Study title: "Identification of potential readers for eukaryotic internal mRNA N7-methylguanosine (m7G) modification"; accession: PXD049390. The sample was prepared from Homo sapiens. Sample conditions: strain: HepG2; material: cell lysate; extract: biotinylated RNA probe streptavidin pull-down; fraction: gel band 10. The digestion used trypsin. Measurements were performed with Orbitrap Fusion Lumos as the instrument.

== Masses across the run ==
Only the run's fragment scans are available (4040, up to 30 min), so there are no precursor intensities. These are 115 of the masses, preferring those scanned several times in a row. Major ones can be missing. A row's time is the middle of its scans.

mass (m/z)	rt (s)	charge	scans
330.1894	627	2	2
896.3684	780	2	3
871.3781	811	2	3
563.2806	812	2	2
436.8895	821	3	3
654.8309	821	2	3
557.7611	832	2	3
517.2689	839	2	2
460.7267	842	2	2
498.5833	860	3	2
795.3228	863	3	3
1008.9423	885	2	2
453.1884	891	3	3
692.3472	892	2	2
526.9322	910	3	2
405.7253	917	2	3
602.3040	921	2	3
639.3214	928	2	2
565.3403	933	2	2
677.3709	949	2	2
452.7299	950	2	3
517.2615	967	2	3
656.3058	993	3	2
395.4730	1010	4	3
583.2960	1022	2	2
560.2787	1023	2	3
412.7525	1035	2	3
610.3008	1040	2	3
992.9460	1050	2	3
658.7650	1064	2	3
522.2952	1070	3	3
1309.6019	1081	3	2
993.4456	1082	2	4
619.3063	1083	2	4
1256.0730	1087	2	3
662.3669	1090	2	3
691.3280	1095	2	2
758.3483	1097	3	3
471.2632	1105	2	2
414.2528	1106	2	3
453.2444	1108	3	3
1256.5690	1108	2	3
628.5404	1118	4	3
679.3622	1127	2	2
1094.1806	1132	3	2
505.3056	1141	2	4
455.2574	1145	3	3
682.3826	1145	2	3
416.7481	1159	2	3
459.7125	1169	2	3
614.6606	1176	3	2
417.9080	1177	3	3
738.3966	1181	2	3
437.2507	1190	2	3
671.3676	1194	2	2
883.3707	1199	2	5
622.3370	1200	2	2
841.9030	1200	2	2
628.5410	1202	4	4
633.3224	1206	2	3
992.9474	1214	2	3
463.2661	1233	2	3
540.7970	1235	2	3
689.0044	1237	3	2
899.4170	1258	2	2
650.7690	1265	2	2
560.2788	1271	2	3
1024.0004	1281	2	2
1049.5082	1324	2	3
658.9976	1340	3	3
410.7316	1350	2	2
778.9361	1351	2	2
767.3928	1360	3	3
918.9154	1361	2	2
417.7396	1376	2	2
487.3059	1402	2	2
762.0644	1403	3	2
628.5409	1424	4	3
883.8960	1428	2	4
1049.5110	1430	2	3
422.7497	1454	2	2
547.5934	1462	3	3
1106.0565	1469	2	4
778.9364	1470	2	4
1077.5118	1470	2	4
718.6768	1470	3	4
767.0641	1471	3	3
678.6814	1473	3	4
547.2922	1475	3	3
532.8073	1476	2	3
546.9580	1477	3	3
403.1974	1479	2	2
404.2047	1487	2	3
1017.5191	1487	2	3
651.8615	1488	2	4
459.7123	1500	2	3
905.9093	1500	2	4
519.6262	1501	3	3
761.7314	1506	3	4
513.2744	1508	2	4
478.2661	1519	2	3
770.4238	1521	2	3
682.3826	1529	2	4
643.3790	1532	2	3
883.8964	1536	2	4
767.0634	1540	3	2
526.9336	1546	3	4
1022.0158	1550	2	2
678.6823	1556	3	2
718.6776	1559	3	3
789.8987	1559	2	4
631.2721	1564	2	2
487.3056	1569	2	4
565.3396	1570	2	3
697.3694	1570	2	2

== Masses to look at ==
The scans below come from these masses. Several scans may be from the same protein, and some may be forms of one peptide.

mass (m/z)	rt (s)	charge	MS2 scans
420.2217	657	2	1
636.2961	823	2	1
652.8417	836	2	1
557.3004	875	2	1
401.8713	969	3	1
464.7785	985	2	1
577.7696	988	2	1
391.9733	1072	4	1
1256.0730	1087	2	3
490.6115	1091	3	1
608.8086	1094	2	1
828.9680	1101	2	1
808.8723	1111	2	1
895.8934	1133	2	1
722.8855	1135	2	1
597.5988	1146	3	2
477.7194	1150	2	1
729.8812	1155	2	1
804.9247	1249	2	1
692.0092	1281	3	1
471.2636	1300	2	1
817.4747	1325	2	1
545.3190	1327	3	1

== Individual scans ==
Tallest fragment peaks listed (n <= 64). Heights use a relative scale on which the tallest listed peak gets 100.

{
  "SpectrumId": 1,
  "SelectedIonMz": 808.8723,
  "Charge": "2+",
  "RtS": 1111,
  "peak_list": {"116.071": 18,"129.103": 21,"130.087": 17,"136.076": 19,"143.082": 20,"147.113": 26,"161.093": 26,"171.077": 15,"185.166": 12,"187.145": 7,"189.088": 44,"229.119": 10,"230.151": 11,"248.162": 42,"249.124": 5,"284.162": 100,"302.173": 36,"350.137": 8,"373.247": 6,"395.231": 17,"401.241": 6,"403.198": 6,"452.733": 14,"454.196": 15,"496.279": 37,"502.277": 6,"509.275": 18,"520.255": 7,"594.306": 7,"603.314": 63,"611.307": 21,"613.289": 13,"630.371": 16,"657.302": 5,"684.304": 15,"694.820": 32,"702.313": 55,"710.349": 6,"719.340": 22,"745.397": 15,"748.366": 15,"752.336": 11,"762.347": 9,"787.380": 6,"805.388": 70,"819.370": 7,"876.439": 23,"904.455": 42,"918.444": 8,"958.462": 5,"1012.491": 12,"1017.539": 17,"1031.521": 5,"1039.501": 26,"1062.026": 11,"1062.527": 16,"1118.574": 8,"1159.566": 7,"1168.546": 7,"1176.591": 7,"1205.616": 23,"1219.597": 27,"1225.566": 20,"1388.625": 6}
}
Proposed sequence: IDYGEYMDKNNVR [99%]
Protein: Single-stranded DNA-binding protein, mitochondrial (SSBP1, Q04837)
Peaks accounted for: 136.076 (Y immonium), 229.119 (b2), 502.277 (y4), 520.255 (y8++), 613.289 (y10++), 630.371 (y5), 694.820 (y11++), 745.397 (y6), 752.336 (y12++), 876.439 (y7), 1039.501 (y8), 1168.546 (y9), 1225.566 (y10), 1388.625 (y11)

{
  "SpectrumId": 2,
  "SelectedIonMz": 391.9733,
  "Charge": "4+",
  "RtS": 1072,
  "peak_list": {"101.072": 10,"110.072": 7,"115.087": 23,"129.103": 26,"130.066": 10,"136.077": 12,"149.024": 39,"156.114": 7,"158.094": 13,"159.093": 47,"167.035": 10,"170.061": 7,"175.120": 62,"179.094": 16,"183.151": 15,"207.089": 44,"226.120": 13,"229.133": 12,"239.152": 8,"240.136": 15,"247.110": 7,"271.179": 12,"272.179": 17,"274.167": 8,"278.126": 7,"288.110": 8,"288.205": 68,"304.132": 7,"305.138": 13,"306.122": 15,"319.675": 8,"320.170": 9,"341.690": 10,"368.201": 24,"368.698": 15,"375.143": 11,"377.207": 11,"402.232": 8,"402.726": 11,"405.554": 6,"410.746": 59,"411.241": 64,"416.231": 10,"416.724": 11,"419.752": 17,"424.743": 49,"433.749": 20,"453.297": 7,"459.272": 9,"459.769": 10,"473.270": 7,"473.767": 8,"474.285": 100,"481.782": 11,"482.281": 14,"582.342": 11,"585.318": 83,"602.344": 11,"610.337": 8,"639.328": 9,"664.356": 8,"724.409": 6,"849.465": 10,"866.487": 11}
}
Proposed sequence: QKQN(deam)RPIPQWIR [50%]; alternatively QKQ(deam)NRPIPQWIR [40%]; alternatively Q(deam)KQNRPIPQWIR [10%]
Protein: Putative ribosomal protein eL39-like 5 (RPL39P5, Q59GN2) (or a close relative)
Peaks accounted for, taking the likeliest candidate: 101.072 (a1), 158.094 (y1-NH3), 159.093 (W immonium), 175.120 (y1), 226.120 (int(PQ)), 229.133 (y3-NH3++), 239.152 (b2-H2O), 240.136 (b2-NH3), 271.179 (y2-NH3), 288.205 (y2), 319.675 (b5-H2O++), 320.170 (b5-NH3++), 341.690 (y5-NH3++), 368.201 (b6-H2O++), 377.207 (b6++), 424.743 (b7-H2O++), 433.749 (b7++), 473.270 (b8-H2O++), 473.767 (b8-NH3++), 474.285 (y3), 585.318 (y4-NH3), 602.344 (y4), 639.328 (b5-NH3), 849.465 (b7-NH3), 866.487 (b7)

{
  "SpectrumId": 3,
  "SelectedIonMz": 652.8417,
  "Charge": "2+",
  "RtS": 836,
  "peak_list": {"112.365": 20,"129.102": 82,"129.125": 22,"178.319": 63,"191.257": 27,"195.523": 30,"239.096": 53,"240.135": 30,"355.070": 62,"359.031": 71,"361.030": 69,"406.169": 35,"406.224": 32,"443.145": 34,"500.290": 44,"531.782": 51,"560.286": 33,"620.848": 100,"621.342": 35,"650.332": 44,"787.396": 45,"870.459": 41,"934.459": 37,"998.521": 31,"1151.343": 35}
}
Proposed sequence: IEKFHSQLM(ox)R [99%]
Protein: Signal recognition particle 9 kDa protein (SRP9, P49458)
Peaks accounted for: 500.290 (b4-H2O), 531.782 (y8++), 620.848 (precursor-CH4SO++), 650.332 (y5), 787.396 (y6), 870.459 (b7), 934.459 (y7)

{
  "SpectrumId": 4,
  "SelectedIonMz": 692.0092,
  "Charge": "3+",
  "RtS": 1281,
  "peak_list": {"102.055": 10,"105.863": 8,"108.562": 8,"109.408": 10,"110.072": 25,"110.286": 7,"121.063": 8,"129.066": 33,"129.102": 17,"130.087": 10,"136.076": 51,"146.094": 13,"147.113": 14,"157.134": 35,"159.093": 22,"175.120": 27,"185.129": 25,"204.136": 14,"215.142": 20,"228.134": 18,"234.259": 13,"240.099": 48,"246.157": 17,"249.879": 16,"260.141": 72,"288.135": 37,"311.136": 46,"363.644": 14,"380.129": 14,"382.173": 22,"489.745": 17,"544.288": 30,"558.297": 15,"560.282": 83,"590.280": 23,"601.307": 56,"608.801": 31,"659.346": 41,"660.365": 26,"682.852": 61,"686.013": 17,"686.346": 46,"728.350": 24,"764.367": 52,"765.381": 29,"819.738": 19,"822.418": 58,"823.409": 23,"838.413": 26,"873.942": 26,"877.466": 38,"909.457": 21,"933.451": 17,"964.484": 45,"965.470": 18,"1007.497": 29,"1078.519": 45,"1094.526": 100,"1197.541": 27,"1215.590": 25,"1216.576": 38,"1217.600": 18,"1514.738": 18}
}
Proposed sequence: QQAAQ(deam)AFIHNSLYGPGTNR [60%]; alternatively QQAAQAFIHN(deam)SLYGPGTNR [25%]; alternatively anything else [15%]
Protein: U3 small nucleolar RNA-associated protein NOL7 (NOL7, Q9UMY1)
Peaks accounted for, taking the likeliest candidate: 110.072 (H immonium), 136.076 (Y immonium), 175.120 (y1), 240.099 (b2-NH3), 311.136 (b3-NH3), 382.173 (b4-NH3), 489.745 (b9-H2O++), 544.288 (y5), 590.280 (b11-H2O++), 601.307 (y6), 686.013 (precursor-H2O+++), 686.346 (precursor-NH3+++), 728.350 (b7-H2O), 764.367 (y7), 765.381 (y14-NH3++), 838.413 (y15++), 873.942 (y16++), 877.466 (y8), 909.457 (y17++), 964.484 (y9), 1078.519 (y10), 1197.541 (b11), 1215.590 (y11)

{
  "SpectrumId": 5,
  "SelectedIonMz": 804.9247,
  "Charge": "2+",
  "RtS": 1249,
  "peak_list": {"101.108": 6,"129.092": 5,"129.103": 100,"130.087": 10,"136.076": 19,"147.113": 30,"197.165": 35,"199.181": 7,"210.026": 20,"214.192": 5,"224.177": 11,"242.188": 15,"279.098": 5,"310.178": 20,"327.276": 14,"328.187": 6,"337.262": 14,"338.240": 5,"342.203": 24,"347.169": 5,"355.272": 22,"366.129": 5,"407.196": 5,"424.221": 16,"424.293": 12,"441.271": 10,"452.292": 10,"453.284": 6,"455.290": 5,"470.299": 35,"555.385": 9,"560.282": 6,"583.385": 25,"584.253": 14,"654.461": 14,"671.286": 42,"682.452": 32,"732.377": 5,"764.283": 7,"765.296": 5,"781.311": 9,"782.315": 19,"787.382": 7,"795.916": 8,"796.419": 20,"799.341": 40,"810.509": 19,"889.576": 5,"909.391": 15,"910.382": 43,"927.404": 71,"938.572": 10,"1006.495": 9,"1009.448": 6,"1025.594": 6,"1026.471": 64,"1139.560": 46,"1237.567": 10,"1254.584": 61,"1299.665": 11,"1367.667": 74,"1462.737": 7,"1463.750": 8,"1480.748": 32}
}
Proposed sequence: KLLDLVQQSC(cam)NYK [99%]
Protein: NHP2-like protein 1 (SNU13, P55769)
Peaks accounted for: 101.108 (a1), 129.103 (y1-H2O), 130.087 (y1-NH3), 136.076 (Y immonium), 147.113 (y1), 214.192 (a2), 224.177 (b2-H2O), 242.188 (b2), 310.178 (y2), 327.276 (a3), 328.187 (int(DLV)), 337.262 (b3-H2O), 342.203 (int(LLD)), 355.272 (b3), 407.196 (y3-NH3), 424.221 (y3), 441.271 (int(LDLV)), 452.292 (b4-H2O), 455.290 (int(LLDL)), 470.299 (b4), 555.385 (a5), 583.385 (b5), 584.253 (y4), 654.461 (a6), 671.286 (y5), 682.452 (b6), 782.315 (y6-NH3), 795.916 (precursor-H2O++), 796.419 (precursor-NH3++), 799.341 (y6), 810.509 (b7), 909.391 (y7-H2O), 910.382 (y7-NH3), 927.404 (y7), 938.572 (b8), 1009.448 (y8-NH3), 1025.594 (b9), 1026.471 (y8), 1139.560 (y9), 1237.567 (y10-NH3), 1254.584 (y10), 1299.665 (b11), 1367.667 (y11), 1462.737 (b12), 1463.750 (b12 M+1), 1480.748 (y12)

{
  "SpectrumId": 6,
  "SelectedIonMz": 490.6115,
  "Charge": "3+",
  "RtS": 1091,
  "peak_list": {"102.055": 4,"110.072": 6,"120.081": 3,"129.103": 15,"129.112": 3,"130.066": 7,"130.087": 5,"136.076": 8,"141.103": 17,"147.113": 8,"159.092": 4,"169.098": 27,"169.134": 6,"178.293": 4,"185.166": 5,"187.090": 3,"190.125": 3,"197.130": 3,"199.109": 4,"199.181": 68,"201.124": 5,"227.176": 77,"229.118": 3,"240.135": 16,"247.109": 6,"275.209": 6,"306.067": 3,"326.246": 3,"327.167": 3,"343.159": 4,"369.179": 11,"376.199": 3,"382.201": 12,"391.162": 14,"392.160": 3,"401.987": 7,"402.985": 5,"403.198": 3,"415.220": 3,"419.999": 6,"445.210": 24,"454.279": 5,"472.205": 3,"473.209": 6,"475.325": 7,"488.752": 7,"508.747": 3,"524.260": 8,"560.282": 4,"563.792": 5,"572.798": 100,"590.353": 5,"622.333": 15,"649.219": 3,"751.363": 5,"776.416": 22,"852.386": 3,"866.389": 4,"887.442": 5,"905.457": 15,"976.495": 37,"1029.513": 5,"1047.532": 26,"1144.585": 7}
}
Proposed sequence: LLVPAAEGEDSLKK [99%]
Protein: KH domain-containing RNA-binding protein QKI (QKI, Q96PU8)
Peaks accounted for: 102.055 (E immonium), 129.103 (y1-H2O), 130.087 (y1-NH3), 141.103 (int(PA-CO)), 147.113 (y1), 169.098 (int(PA)), 169.134 (int(VP-CO)), 197.130 (int(VP)), 199.181 (a2), 201.124 (int(SL)), 227.176 (b2), 240.135 (int(PAA)), 275.209 (y2), 326.246 (b3), 369.179 (int(PAAE)), 382.201 (y11+++), 415.220 (y12+++), 475.325 (y4), 488.752 (y9++), 563.792 (y11-H2O++), 572.798 (y11++), 590.353 (y5), 622.333 (y12++), 776.416 (y7), 887.442 (y8-H2O), 905.457 (y8), 976.495 (y9), 1047.532 (y10), 1144.585 (y11)

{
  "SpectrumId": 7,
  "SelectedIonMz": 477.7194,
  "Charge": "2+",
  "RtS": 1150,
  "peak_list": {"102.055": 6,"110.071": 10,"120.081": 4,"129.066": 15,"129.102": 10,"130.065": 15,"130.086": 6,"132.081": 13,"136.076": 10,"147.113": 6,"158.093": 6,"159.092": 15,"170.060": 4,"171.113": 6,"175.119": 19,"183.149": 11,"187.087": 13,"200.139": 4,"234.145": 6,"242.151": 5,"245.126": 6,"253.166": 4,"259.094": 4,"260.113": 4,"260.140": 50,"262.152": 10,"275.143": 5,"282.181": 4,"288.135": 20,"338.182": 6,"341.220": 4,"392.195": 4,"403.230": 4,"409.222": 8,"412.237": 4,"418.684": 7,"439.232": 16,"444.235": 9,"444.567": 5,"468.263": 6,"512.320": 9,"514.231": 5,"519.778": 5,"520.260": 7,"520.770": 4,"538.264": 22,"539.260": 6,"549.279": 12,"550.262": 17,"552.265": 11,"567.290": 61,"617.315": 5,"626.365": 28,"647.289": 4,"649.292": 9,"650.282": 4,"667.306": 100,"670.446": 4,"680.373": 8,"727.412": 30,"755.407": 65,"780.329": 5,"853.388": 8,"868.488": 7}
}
Proposed sequence: TWEEFSR [99%]
Protein: Signal recognition particle 9 kDa protein (SRP9, P49458)
Peaks accounted for: 102.055 (E immonium), 120.081 (F immonium), 158.093 (y1-NH3), 159.092 (W immonium), 175.119 (y1), 245.126 (y2-NH3), 260.140 (a2), 262.152 (y2), 288.135 (b2), 392.195 (y3-NH3), 409.222 (y3), 418.684 (y6-NH3++), 538.264 (y4), 649.292 (y5-H2O), 650.282 (y5-NH3), 667.306 (y5), 780.329 (b6), 853.388 (y6)

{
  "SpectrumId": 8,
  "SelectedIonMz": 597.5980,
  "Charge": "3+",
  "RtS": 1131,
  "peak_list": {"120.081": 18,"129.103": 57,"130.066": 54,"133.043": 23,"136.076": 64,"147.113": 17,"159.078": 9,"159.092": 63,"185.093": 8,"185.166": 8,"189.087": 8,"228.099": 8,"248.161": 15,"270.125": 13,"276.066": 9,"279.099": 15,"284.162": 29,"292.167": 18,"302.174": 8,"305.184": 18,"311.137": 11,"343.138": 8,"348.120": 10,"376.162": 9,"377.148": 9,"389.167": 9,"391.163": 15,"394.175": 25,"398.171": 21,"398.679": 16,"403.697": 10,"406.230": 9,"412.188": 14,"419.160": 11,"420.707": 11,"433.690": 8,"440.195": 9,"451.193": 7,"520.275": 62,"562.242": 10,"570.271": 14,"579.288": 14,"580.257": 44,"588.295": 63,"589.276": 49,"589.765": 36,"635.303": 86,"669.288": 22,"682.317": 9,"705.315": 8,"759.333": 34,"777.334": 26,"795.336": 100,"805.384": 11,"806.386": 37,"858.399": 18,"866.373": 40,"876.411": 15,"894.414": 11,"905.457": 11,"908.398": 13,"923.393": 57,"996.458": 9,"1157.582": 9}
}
Proposed sequence: YKFENWGAC(cam)DGGTGTK [99%]
Protein: Midkine (MDK, P21741)
Peaks accounted for: 120.081 (F immonium), 129.103 (y1-H2O), 133.043 (C(cam) immonium), 136.076 (Y immonium), 147.113 (y1), 159.078 (int(GT)), 159.092 (W immonium), 248.161 (y2), 276.066 (int(C(cam)D)), 292.167 (b2), 305.184 (y3), 389.167 (y8-H2O++), 391.163 (int(FEN)), 398.171 (y8++), 406.230 (y4), 433.690 (y9++), 520.275 (y6), 635.303 (y7), 682.317 (b5), 795.336 (y8), 866.373 (y9), 908.398 (b7-NH3), 923.393 (y10), 996.458 (b8)

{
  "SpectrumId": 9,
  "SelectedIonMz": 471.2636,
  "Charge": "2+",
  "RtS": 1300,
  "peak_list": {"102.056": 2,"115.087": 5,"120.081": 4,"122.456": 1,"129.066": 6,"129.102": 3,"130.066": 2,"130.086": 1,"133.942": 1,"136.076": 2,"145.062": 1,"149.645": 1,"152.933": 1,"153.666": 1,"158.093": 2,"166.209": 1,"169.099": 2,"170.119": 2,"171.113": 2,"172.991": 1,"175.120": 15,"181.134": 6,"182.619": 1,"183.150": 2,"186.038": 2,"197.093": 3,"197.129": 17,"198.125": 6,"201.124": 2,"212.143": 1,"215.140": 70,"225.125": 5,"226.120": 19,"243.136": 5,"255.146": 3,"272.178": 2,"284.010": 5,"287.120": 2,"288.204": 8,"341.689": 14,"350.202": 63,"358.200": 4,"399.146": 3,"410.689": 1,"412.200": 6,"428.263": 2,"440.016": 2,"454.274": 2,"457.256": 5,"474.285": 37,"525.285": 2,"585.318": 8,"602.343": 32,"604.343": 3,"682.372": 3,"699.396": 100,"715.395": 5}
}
Proposed sequence: ELPQWLR [99%]
Protein: Protein KIBRA (WWC1, Q8IX03)
Peaks accounted for: 102.056 (a1), 158.093 (y1-NH3), 175.120 (y1), 198.125 (int(PQ-CO)), 215.140 (a2), 225.125 (b2-H2O), 226.120 (int(PQ)), 243.136 (b2), 288.204 (y2), 341.689 (y5-NH3++), 350.202 (y5++), 412.200 (int(PQW)), 457.256 (y3-NH3), 474.285 (y3), 525.285 (int(LPQW)), 585.318 (y4-NH3), 602.343 (y4), 682.372 (y5-NH3), 699.396 (y5)

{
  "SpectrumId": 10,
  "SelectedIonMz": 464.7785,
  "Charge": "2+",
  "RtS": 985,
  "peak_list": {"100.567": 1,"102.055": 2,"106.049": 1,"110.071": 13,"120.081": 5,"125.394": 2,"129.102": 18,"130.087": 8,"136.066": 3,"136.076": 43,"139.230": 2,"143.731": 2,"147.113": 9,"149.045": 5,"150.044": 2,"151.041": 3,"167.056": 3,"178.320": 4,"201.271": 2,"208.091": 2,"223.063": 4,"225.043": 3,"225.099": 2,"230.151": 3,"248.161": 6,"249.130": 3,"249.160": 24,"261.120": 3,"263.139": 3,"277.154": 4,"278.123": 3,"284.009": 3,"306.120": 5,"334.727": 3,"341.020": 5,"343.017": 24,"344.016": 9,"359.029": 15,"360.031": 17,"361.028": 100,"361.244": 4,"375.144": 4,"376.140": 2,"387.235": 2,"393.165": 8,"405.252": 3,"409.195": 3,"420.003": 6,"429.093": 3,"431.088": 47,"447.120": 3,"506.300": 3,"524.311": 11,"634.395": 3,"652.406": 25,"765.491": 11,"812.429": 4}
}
Proposed sequence: YLKYLTK [99%]
Protein: Large ribosomal subunit protein eL22 (RPL22, P35268) (or a close relative)
Peaks accounted for: 129.102 (y1-H2O), 130.087 (y1-NH3), 136.076 (Y immonium), 147.113 (y1), 230.151 (y2-H2O), 248.161 (y2), 249.160 (a2), 277.154 (b2), 361.244 (y3), 405.252 (b3), 506.300 (y4-H2O), 524.311 (y4), 634.395 (y5-H2O), 652.406 (y5), 765.491 (y6)

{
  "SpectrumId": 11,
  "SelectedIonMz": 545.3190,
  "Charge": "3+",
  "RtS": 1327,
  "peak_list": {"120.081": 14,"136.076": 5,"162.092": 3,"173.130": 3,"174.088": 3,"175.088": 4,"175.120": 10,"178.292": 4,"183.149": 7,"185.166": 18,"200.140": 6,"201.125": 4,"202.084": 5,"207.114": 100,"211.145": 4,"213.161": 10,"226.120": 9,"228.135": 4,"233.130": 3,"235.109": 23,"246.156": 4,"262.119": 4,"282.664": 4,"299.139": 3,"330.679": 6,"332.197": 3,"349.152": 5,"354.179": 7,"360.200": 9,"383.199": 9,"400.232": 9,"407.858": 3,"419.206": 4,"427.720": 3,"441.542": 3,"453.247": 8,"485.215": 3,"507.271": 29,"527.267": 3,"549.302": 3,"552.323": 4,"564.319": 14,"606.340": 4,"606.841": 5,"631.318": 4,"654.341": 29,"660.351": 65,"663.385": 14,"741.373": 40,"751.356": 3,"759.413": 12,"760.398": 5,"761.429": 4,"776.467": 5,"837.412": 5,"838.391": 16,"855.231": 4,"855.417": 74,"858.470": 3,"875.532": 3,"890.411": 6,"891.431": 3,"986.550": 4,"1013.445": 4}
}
Proposed sequence: VLPIPQQVVPYPQR [99%]
Protein: Beta-casein (CSN2, P05814)
Peaks accounted for: 136.076 (Y immonium), 175.120 (y1), 185.166 (a2), 213.161 (b2), 330.679 (y5++), 354.179 (int(PQQ)), 383.199 (y3-NH3), 400.232 (y3), 453.247 (int(PQQV)), 564.319 (int(PIPQQ)), 606.340 (y10++), 606.841 (y10++ M+1), 660.351 (y5), 663.385 (int(PIPQQV)), 759.413 (y6), 776.467 (b7), 858.470 (y7), 875.532 (b8), 986.550 (y8)

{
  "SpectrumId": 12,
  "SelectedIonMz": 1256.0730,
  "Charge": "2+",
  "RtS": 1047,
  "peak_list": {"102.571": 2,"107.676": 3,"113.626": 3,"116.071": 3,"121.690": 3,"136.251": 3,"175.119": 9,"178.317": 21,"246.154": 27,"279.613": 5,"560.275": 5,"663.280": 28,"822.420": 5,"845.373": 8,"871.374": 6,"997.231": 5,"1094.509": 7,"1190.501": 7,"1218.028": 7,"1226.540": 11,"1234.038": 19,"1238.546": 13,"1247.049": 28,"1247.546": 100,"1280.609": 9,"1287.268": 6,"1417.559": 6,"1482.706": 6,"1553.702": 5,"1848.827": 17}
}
Proposed sequence: NNYRN(deam)AHSATTWSGQYVGGAEAR [55%]; alternatively N(deam)NYRNAHSATTWSGQYVGGAEAR [20%]; alternatively NN(deam)YRNAHSATTWSGQYVGGAEAR [10%]
Protein: Streptavidin (P22629, Streptomyces avidinii), a common contaminant
Peaks accounted for, taking the likeliest candidate: 175.119 (y1), 246.154 (y2), 560.275 (y6), 663.280 (b5), 822.420 (y8), 845.373 (b15++), 871.374 (b7), 1094.509 (y11), 1247.049 (precursor-H2O++), 1247.546 (precursor-NH3++), 1280.609 (y12), 1482.706 (y14), 1553.702 (y15), 1848.827 (y18)

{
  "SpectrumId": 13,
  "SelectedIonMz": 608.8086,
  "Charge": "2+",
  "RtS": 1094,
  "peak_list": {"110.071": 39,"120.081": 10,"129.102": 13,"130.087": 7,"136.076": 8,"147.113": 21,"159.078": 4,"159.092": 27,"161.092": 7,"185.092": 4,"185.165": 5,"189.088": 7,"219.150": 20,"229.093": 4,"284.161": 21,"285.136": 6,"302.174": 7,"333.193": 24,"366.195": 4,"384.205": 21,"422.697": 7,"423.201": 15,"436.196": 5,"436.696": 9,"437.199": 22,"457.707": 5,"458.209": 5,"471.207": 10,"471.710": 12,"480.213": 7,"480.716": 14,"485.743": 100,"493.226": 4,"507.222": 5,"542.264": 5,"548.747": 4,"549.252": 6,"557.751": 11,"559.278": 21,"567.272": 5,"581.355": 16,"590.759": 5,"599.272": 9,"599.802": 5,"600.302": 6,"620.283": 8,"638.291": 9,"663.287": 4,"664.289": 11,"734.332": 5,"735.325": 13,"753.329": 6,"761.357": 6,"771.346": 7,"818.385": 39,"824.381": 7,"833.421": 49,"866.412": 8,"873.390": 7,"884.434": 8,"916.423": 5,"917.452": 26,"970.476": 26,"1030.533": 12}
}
Proposed sequence: VFHGNESLWK [99%]
Protein: Dehydrogenase/reductase SDR family member 2, mitochondrial (DHRS2, Q13268)
Peaks accounted for: 110.071 (H immonium), 120.081 (F immonium), 129.102 (y1-H2O), 130.087 (y1-NH3), 147.113 (y1), 159.092 (W immonium), 219.150 (a2), 285.136 (int(FH)), 333.193 (y2), 366.195 (b3-H2O), 384.205 (b3), 485.743 (y8++), 559.278 (y9++), 599.802 (precursor-H2O++), 600.302 (precursor-NH3++), 753.329 (b7-H2O), 771.346 (b7), 833.421 (y7), 866.412 (b8-H2O), 884.434 (b8), 970.476 (y8)

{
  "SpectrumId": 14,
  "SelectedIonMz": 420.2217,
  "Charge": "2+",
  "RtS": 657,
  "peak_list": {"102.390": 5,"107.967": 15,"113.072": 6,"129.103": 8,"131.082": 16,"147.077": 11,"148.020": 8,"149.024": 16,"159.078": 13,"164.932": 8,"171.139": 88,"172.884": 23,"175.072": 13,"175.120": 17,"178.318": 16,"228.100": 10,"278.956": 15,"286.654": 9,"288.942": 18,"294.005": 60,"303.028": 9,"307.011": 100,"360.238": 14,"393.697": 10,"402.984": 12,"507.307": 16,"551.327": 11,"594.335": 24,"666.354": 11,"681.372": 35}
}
Proposed sequence: GTSSFGKR [99%]
Protein: Large ribosomal subunit protein eL37 (RPL37, P61927)
Peaks accounted for: 131.082 (a2), 159.078 (b2), 175.120 (y1), 228.100 (b3-H2O), 360.238 (y3), 507.307 (y4), 594.335 (y5), 681.372 (y6)

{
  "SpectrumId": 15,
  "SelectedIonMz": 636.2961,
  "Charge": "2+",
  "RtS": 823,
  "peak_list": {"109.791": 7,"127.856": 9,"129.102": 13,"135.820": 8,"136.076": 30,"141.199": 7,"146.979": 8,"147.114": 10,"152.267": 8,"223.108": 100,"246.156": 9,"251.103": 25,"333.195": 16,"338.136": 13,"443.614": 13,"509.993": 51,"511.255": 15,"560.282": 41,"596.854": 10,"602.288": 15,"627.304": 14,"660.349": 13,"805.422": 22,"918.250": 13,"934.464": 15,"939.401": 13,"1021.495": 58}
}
Proposed sequence: SYSESEKQWK [98%]
Protein: CDKN2AIP N-terminal-like protein (CDKN2AIPNL, Q96HQ2)
Peaks accounted for: 129.102 (y1-H2O), 136.076 (Y immonium), 147.114 (y1), 223.108 (a2), 251.103 (b2), 333.195 (y2), 338.136 (b3), 511.255 (y8++), 805.422 (y6), 934.464 (y7), 939.401 (b8), 1021.495 (y8)

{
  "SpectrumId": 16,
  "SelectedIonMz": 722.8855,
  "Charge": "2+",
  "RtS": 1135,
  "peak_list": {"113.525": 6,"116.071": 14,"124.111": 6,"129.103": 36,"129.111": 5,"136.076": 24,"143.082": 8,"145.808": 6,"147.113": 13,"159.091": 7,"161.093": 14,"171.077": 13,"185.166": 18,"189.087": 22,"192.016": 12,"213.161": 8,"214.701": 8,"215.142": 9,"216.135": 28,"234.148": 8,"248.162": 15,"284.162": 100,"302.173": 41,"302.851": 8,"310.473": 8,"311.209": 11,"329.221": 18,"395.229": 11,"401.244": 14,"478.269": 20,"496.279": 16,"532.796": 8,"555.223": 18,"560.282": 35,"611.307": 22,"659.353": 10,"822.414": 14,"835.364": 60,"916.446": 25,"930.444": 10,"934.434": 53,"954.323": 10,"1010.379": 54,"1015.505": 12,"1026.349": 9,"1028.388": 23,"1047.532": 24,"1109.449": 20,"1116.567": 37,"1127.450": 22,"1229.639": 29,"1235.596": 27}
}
Proposed sequence: SKITVTSEVPFSK, carrying a sodium ion in place of a proton (+21.982 Da) at an undetermined site [90%]
Protein: Large ribosomal subunit protein eL22 (RPL22, P35268)
Peaks accounted for: 129.103 (y1-H2O), 147.113 (y1), 216.135 (b2), 234.148 (y2), 284.162 (int(TVT-H2O)), 302.173 (int(TVT)), 311.209 (b3-H2O), 329.221 (b3), 478.269 (y4), 532.796 (b10++), 916.446 (y8), 1015.505 (y9), 1047.532 (b10-NH3), 1116.567 (y10), 1229.639 (y11)

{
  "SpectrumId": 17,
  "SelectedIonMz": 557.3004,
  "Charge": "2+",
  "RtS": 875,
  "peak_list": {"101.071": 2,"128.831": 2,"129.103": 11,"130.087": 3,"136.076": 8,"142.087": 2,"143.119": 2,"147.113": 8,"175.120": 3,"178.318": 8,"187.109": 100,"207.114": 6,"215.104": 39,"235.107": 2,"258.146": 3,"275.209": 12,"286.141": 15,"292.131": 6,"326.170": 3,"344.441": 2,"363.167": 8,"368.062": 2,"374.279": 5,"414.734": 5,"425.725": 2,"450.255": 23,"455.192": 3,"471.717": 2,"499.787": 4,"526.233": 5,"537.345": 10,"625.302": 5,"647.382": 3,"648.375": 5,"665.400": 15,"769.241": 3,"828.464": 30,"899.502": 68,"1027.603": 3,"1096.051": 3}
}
Proposed sequence: DVAYQYVKK [99%]
Protein: Single-stranded DNA-binding protein, mitochondrial (SSBP1, Q04837)
Peaks accounted for: 101.071 (Q immonium), 129.103 (y1-H2O), 130.087 (y1-NH3), 136.076 (Y immonium), 147.113 (y1), 187.109 (a2), 207.114 (int(AY-CO)), 215.104 (b2), 235.107 (int(AY)), 258.146 (a3), 275.209 (y2), 286.141 (b3), 292.131 (int(YQ)), 363.167 (int(AYQ)), 374.279 (y3), 414.734 (y6++), 450.255 (y7++), 455.192 (int(YQY)), 499.787 (y8++), 526.233 (int(AYQY)), 537.345 (y4), 648.375 (y5-NH3), 665.400 (y5), 828.464 (y6), 899.502 (y7)

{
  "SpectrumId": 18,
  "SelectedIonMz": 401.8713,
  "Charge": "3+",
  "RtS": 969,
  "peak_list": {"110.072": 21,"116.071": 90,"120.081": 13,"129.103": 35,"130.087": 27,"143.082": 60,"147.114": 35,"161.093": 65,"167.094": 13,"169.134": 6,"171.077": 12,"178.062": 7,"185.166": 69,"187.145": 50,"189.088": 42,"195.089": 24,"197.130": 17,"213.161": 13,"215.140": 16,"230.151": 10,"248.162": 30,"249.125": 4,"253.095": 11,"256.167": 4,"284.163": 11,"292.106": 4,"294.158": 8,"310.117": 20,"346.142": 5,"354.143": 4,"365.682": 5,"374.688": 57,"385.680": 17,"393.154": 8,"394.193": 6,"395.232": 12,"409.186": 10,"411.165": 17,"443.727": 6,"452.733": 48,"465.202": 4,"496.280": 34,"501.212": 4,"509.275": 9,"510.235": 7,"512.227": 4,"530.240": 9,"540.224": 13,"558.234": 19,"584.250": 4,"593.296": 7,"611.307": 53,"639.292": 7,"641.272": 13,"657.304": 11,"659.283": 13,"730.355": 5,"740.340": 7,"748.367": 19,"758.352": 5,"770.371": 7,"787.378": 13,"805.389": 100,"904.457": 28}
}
Proposed sequence: (ac)-M(ox)KRHEM(ox)VAK [90%]
Protein: Zinc finger protein 117 (ZNF117, Q03924) (or a close relative)
Peaks accounted for: 110.072 (H immonium), 129.103 (y1-H2O), 130.087 (y1-NH3), 147.114 (y1), 365.682 (y6++), 443.727 (y7++), 593.296 (y5), 611.307 (b4), 730.355 (y6), 740.340 (b5)
Probable co-eluting peptide: STLVGHDTFTK (3+, m/z 402.54): 189.088 (b2), 248.162 (y2), 395.232 (y3), 496.280 (y4), 748.367 (y6), 805.389 (y7), 904.457 (y8)

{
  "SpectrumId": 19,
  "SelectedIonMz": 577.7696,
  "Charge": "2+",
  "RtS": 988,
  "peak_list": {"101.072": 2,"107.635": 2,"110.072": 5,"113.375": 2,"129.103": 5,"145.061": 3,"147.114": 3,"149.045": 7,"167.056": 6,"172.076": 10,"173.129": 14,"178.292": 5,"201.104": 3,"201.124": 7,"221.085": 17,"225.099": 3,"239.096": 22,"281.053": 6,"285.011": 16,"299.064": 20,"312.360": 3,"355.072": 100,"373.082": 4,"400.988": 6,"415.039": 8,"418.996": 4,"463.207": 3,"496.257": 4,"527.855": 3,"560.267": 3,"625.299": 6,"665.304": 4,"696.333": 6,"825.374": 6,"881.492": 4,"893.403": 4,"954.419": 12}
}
Proposed sequence: SLEEAEAYSR [99%]
Protein: Keratin, type II cytoskeletal 80 (KRT80, Q6KB66) (or a close relative), a common contaminant
Peaks accounted for: 173.129 (a2), 201.124 (b2), 496.257 (y4), 625.299 (y5), 696.333 (y6), 825.374 (y7), 893.403 (b8), 954.419 (y8)

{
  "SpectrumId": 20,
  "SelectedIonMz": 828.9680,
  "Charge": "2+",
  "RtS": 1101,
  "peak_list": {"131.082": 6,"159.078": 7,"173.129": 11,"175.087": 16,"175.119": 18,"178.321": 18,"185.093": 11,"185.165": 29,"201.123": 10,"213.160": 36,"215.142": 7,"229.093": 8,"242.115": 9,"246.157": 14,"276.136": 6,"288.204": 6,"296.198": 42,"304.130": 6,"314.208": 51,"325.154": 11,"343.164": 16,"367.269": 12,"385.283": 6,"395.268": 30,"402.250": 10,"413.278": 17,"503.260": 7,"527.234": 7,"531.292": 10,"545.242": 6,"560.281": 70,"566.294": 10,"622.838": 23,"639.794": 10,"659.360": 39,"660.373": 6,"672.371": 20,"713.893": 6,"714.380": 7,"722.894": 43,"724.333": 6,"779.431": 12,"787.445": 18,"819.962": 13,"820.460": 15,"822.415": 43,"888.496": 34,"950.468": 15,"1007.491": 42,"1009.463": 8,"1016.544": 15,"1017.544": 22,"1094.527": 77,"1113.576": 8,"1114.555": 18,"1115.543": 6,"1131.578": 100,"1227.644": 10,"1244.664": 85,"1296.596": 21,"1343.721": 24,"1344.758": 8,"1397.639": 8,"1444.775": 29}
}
Proposed sequence: VLTVINQ(deam)TQKENLR [80%]; alternatively VLTVIN(deam)QTQKENLR [20%]
Protein: Large ribosomal subunit protein uL29 (RPL35, P42766)
Peaks accounted for, taking the likeliest candidate: 173.129 (int(TV-CO)), 175.119 (y1), 185.165 (a2), 201.123 (int(TV)), 213.160 (b2), 215.142 (int(LT)), 288.204 (y2), 296.198 (b3-H2O), 314.208 (b3), 385.283 (a4), 395.268 (b4-H2O), 402.250 (y3), 413.278 (b4), 531.292 (y4), 566.294 (y9++), 622.838 (y10++), 672.371 (y11++), 713.893 (y12-H2O++), 714.380 (y12-NH3++), 722.894 (y12++), 779.431 (y13++), 787.445 (y6), 819.962 (precursor-H2O++), 820.460 (precursor-NH3++), 888.496 (y7), 1017.544 (y8), 1113.576 (y9-H2O), 1114.555 (y9-NH3), 1131.578 (y9), 1227.644 (y10-NH3), 1244.664 (y10), 1343.721 (y11), 1444.775 (y12)

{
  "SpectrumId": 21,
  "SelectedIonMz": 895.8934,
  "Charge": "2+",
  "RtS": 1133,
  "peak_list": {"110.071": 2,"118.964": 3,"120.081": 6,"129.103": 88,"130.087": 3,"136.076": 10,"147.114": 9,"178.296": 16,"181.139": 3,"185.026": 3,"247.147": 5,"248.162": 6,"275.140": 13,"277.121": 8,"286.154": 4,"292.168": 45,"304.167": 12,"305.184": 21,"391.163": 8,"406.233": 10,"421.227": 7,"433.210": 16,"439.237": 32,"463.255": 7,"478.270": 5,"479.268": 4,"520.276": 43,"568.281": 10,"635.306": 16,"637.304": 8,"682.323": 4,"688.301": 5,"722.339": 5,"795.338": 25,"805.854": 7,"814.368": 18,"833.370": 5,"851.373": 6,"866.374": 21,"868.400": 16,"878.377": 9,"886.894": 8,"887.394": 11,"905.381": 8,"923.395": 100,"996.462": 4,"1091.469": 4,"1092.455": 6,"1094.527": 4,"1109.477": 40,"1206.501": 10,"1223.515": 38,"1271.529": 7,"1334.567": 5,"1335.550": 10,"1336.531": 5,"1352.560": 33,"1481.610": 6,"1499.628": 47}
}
The same neutral mass as scan 8, in a different charge state and at about the same time. Recurring here: scan 8's y2, y3, y4, y6, y7, y8, y9 and y10.
Proposed sequence: YKFENWGAC(cam)DGGTGTK [99%]
Protein: Midkine (MDK, P21741)
Peaks accounted for: 120.081 (F immonium), 129.103 (y1-H2O), 130.087 (y1-NH3), 136.076 (Y immonium), 147.114 (y1), 248.162 (y2), 275.140 (b2-NH3), 277.121 (int(FE)), 292.168 (b2), 305.184 (y3), 391.163 (int(FEN)), 406.233 (y4), 421.227 (b3-H2O), 439.237 (b3), 463.255 (y5), 520.276 (y6), 568.281 (b4), 635.306 (y7), 682.323 (b5), 795.338 (y8), 805.854 (y15-NH3++), 814.368 (y15++), 851.373 (b6-NH3), 866.374 (y9), 868.400 (b6), 886.894 (precursor-H2O++), 887.394 (precursor-NH3++), 905.381 (y10-H2O), 923.395 (y10), 996.462 (b8), 1091.469 (y11-H2O), 1092.455 (y11-NH3), 1109.477 (y11), 1206.501 (y12-NH3), 1223.515 (y12), 1271.529 (b10), 1352.560 (y13), 1481.610 (y14-H2O), 1499.628 (y14)

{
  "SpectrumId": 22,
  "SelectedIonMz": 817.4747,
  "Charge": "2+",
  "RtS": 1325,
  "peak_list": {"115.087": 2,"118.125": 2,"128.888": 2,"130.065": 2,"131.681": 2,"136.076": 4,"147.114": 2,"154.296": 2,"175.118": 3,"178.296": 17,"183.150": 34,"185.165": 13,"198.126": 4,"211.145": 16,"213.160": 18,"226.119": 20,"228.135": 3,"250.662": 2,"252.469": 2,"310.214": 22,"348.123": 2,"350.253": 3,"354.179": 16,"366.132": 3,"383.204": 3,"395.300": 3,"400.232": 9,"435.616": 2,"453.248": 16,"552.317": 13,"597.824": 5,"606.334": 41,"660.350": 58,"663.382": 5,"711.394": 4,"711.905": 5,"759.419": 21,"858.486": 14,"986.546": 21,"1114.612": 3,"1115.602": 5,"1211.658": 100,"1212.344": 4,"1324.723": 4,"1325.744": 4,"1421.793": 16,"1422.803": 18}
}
Same neutral mass as scan 11, at another charge and at about the same time. Recurring here: that scan's b2, y1, y3, y5, y6, y7, y8 and y10++.
Proposed sequence: VLPIPQQVVPYPQR [99%]
Protein: Beta-casein (CSN2, P05814)
Peaks accounted for: 136.076 (Y immonium), 175.118 (y1), 183.150 (int(LP-CO)), 185.165 (a2), 198.126 (int(PQ-CO)), 211.145 (int(LP)), 213.160 (b2), 226.119 (int(PQ)), 228.135 (int(QV)), 310.214 (b3), 354.179 (int(PQQ)), 383.204 (y3-NH3), 400.232 (y3), 453.248 (int(PQQV)), 552.317 (int(PQQVV)), 597.824 (y10-NH3++), 606.334 (y10++), 660.350 (y5), 663.382 (int(PIPQQV)), 711.394 (y12++), 759.419 (y6), 858.486 (y7), 986.546 (y8), 1114.612 (y9), 1211.658 (y10), 1421.793 (y12), 1422.803 (y12 M+1)

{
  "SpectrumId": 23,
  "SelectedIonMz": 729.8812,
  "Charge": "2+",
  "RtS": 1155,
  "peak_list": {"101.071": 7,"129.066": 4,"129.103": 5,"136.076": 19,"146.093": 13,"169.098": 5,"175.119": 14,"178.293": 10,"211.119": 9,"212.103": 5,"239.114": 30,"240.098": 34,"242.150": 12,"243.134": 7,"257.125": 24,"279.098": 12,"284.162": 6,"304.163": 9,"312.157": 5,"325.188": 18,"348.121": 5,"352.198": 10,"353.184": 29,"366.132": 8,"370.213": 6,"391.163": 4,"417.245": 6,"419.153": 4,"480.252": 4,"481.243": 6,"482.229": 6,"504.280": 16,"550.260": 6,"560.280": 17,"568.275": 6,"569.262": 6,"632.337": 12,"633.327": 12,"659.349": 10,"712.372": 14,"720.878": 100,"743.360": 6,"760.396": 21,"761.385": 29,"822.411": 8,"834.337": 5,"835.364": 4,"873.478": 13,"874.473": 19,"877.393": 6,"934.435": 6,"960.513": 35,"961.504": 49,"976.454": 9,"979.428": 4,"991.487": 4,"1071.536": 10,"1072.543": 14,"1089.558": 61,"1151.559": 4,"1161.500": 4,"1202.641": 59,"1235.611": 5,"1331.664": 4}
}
Proposed sequence: QQIQ(deam)SIQQSIER [95%]
Protein: NHP2-like protein 1 (SNU13, P55769)
Peaks accounted for: 101.071 (a1), 175.119 (y1), 239.114 (b2-H2O), 240.098 (b2-NH3), 242.150 (int(QI)), 243.134 (int(IQ(deam))), 257.125 (b2), 304.163 (y2), 352.198 (b3-H2O), 353.184 (b3-NH3), 370.213 (b3), 417.245 (y3), 481.243 (b4-H2O), 482.229 (b4-NH3), 504.280 (y4), 568.275 (b5-H2O), 569.262 (b5-NH3), 632.337 (y5), 720.878 (precursor-H2O++), 760.396 (y6), 873.478 (y7), 960.513 (y8), 1071.536 (y9-H2O), 1089.558 (y9), 1202.641 (y10)

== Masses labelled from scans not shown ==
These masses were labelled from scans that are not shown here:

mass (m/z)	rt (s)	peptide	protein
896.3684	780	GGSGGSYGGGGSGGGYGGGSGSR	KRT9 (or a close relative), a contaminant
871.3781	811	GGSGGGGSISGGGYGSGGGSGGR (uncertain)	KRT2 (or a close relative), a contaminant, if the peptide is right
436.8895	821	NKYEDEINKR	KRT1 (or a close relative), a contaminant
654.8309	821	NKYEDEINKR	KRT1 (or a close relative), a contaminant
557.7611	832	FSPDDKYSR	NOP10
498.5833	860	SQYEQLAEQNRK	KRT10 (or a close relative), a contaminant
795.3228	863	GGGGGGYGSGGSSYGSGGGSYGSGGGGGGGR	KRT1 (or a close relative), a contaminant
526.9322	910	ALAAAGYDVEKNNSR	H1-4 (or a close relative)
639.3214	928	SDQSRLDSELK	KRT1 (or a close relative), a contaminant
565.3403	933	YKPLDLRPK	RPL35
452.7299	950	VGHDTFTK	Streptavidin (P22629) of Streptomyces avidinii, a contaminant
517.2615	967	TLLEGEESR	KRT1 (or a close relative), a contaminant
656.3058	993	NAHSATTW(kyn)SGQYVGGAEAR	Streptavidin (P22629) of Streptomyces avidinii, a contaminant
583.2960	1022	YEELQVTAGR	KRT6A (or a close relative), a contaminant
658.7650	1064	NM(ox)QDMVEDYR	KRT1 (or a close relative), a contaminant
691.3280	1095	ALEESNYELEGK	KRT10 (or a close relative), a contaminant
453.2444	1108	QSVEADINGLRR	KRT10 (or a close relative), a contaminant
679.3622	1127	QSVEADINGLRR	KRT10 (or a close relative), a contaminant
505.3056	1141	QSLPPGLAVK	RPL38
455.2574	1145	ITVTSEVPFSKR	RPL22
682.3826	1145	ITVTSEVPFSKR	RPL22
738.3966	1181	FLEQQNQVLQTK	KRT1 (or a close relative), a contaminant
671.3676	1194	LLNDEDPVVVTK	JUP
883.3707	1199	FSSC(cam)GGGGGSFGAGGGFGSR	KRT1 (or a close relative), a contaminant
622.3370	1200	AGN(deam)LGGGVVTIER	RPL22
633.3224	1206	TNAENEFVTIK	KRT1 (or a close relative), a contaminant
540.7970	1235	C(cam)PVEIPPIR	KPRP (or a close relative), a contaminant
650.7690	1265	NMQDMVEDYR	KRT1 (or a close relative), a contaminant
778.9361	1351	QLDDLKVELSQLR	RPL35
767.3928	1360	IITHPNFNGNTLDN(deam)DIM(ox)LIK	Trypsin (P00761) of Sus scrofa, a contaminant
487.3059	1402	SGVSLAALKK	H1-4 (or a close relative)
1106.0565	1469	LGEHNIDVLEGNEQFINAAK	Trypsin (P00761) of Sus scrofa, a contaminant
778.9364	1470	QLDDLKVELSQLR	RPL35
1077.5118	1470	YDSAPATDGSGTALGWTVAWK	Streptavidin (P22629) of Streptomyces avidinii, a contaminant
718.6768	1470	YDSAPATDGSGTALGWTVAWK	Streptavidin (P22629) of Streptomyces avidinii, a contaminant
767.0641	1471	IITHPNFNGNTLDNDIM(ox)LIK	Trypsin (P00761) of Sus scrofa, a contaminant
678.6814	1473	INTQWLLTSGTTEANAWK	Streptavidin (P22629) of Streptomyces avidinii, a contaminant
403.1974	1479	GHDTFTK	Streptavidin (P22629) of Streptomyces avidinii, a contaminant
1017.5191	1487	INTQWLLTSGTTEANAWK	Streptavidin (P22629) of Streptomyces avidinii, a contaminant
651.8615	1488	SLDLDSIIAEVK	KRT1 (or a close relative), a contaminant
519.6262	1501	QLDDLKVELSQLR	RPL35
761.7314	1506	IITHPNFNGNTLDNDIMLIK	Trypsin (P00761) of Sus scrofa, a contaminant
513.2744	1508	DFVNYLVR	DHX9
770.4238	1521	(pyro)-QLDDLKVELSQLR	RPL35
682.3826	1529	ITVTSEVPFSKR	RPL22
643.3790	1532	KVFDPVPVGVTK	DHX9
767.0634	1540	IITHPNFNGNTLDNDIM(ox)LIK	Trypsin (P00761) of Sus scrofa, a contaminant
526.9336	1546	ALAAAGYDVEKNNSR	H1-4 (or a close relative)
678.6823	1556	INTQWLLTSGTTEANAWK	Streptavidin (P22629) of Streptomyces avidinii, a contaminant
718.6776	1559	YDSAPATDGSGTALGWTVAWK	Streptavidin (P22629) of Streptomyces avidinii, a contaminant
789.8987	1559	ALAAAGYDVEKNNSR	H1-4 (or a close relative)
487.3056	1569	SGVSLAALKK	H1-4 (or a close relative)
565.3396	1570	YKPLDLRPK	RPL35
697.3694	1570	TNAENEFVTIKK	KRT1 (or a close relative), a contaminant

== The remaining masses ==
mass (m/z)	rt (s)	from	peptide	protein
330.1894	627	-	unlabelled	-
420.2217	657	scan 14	GTSSFGKR	RPL37
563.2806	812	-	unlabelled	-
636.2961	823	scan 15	SYSESEKQWK	CDKN2AIPNL
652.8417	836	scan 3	IEKFHSQLM(ox)R	SRP9
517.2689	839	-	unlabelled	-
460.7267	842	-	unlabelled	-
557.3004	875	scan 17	DVAYQYVKK	SSBP1
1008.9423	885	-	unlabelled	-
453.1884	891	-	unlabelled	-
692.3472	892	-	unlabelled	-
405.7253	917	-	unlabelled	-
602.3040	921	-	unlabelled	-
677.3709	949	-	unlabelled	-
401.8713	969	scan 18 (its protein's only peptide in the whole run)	(ac)-M(ox)KRHEM(ox)VAK	ZNF117 (or a close relative) (rests on one peptide)
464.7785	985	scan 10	YLKYLTK	RPL22 (or a close relative)
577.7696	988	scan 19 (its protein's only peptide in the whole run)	SLEEAEAYSR	KRT80 (or a close relative), a contaminant (rests on one peptide)
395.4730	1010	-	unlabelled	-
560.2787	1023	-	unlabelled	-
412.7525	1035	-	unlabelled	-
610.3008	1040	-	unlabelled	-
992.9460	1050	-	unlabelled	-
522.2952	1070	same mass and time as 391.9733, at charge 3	QKQN(deam)RPIPQWIR (site uncertain)	RPL39P5 (or a close relative)
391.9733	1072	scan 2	QKQN(deam)RPIPQWIR (site uncertain)	RPL39P5 (or a close relative)
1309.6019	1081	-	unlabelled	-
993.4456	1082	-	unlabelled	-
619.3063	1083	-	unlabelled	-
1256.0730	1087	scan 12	NNYRN(deam)AHSATTWSGQYVGGAEAR (site uncertain)	Streptavidin (P22629) of Streptomyces avidinii, a contaminant
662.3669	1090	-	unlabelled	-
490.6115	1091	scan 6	LLVPAAEGEDSLKK	QKI
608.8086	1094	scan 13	VFHGNESLWK	DHRS2
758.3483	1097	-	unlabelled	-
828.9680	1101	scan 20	VLTVINQ(deam)TQKENLR (site uncertain)	RPL35
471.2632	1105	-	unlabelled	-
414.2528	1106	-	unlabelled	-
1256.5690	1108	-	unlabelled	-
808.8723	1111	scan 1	IDYGEYMDKNNVR	SSBP1
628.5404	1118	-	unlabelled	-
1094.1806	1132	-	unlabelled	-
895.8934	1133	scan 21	YKFENWGAC(cam)DGGTGTK	MDK
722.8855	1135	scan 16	SKITVTSEVPFSK, carrying a sodium ion in place of a proton (+21.982 Da) at an undetermined site	RPL22
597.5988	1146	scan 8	YKFENWGAC(cam)DGGTGTK	MDK
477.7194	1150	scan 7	TWEEFSR	SRP9
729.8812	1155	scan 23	QQIQ(deam)SIQQSIER	SNU13
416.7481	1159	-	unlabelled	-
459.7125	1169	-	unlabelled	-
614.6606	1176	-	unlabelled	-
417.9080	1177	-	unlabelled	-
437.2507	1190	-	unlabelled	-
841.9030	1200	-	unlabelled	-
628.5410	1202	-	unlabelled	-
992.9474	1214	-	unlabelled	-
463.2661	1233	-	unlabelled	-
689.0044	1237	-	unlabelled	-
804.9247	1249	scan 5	KLLDLVQQSC(cam)NYK	SNU13
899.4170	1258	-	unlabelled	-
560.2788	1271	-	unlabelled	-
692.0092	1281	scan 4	QQAAQ(deam)AFIHNSLYGPGTNR (site uncertain)	NOL7
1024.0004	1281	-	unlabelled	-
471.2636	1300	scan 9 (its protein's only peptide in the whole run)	ELPQWLR	WWC1 (rests on one peptide)
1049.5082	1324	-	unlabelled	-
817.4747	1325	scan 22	VLPIPQQVVPYPQR	CSN2
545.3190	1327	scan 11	VLPIPQQVVPYPQR	CSN2
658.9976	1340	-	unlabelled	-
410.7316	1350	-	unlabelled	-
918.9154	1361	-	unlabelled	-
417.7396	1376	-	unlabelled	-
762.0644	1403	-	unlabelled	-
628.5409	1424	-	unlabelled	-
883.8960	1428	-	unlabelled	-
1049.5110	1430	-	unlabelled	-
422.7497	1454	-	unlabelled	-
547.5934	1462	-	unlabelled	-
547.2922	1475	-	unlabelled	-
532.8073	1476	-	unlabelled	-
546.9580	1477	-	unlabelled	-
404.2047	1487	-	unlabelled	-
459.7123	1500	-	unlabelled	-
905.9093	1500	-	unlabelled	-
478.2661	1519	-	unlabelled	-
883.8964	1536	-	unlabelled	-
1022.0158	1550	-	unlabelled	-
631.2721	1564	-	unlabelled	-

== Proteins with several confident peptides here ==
- Scans 1 and 17: 2 peptides of Single-stranded DNA-binding protein, mitochondrial (SSBP1, Q04837). These scans cover residues 96-104 and 114-126 of its 148 residues.
- Scans 3 and 7: 2 peptides of Signal recognition particle 9 kDa protein (SRP9, P49458). These scans cover residues 6-12 and 62-71 of its 86 residues.
- Scans 5 and 23: 2 peptides of NHP2-like protein 1 (SNU13, P55769). These scans cover residues 21-33 and 114-125 of its 128 residues.
- Scans 10 and 16: 2 peptides of Large ribosomal subunit protein eL22 (RPL22, P35268). These scans cover residues 68-80 and 82-88 of its 128 residues. 1 of the peptides could also come from a close relative.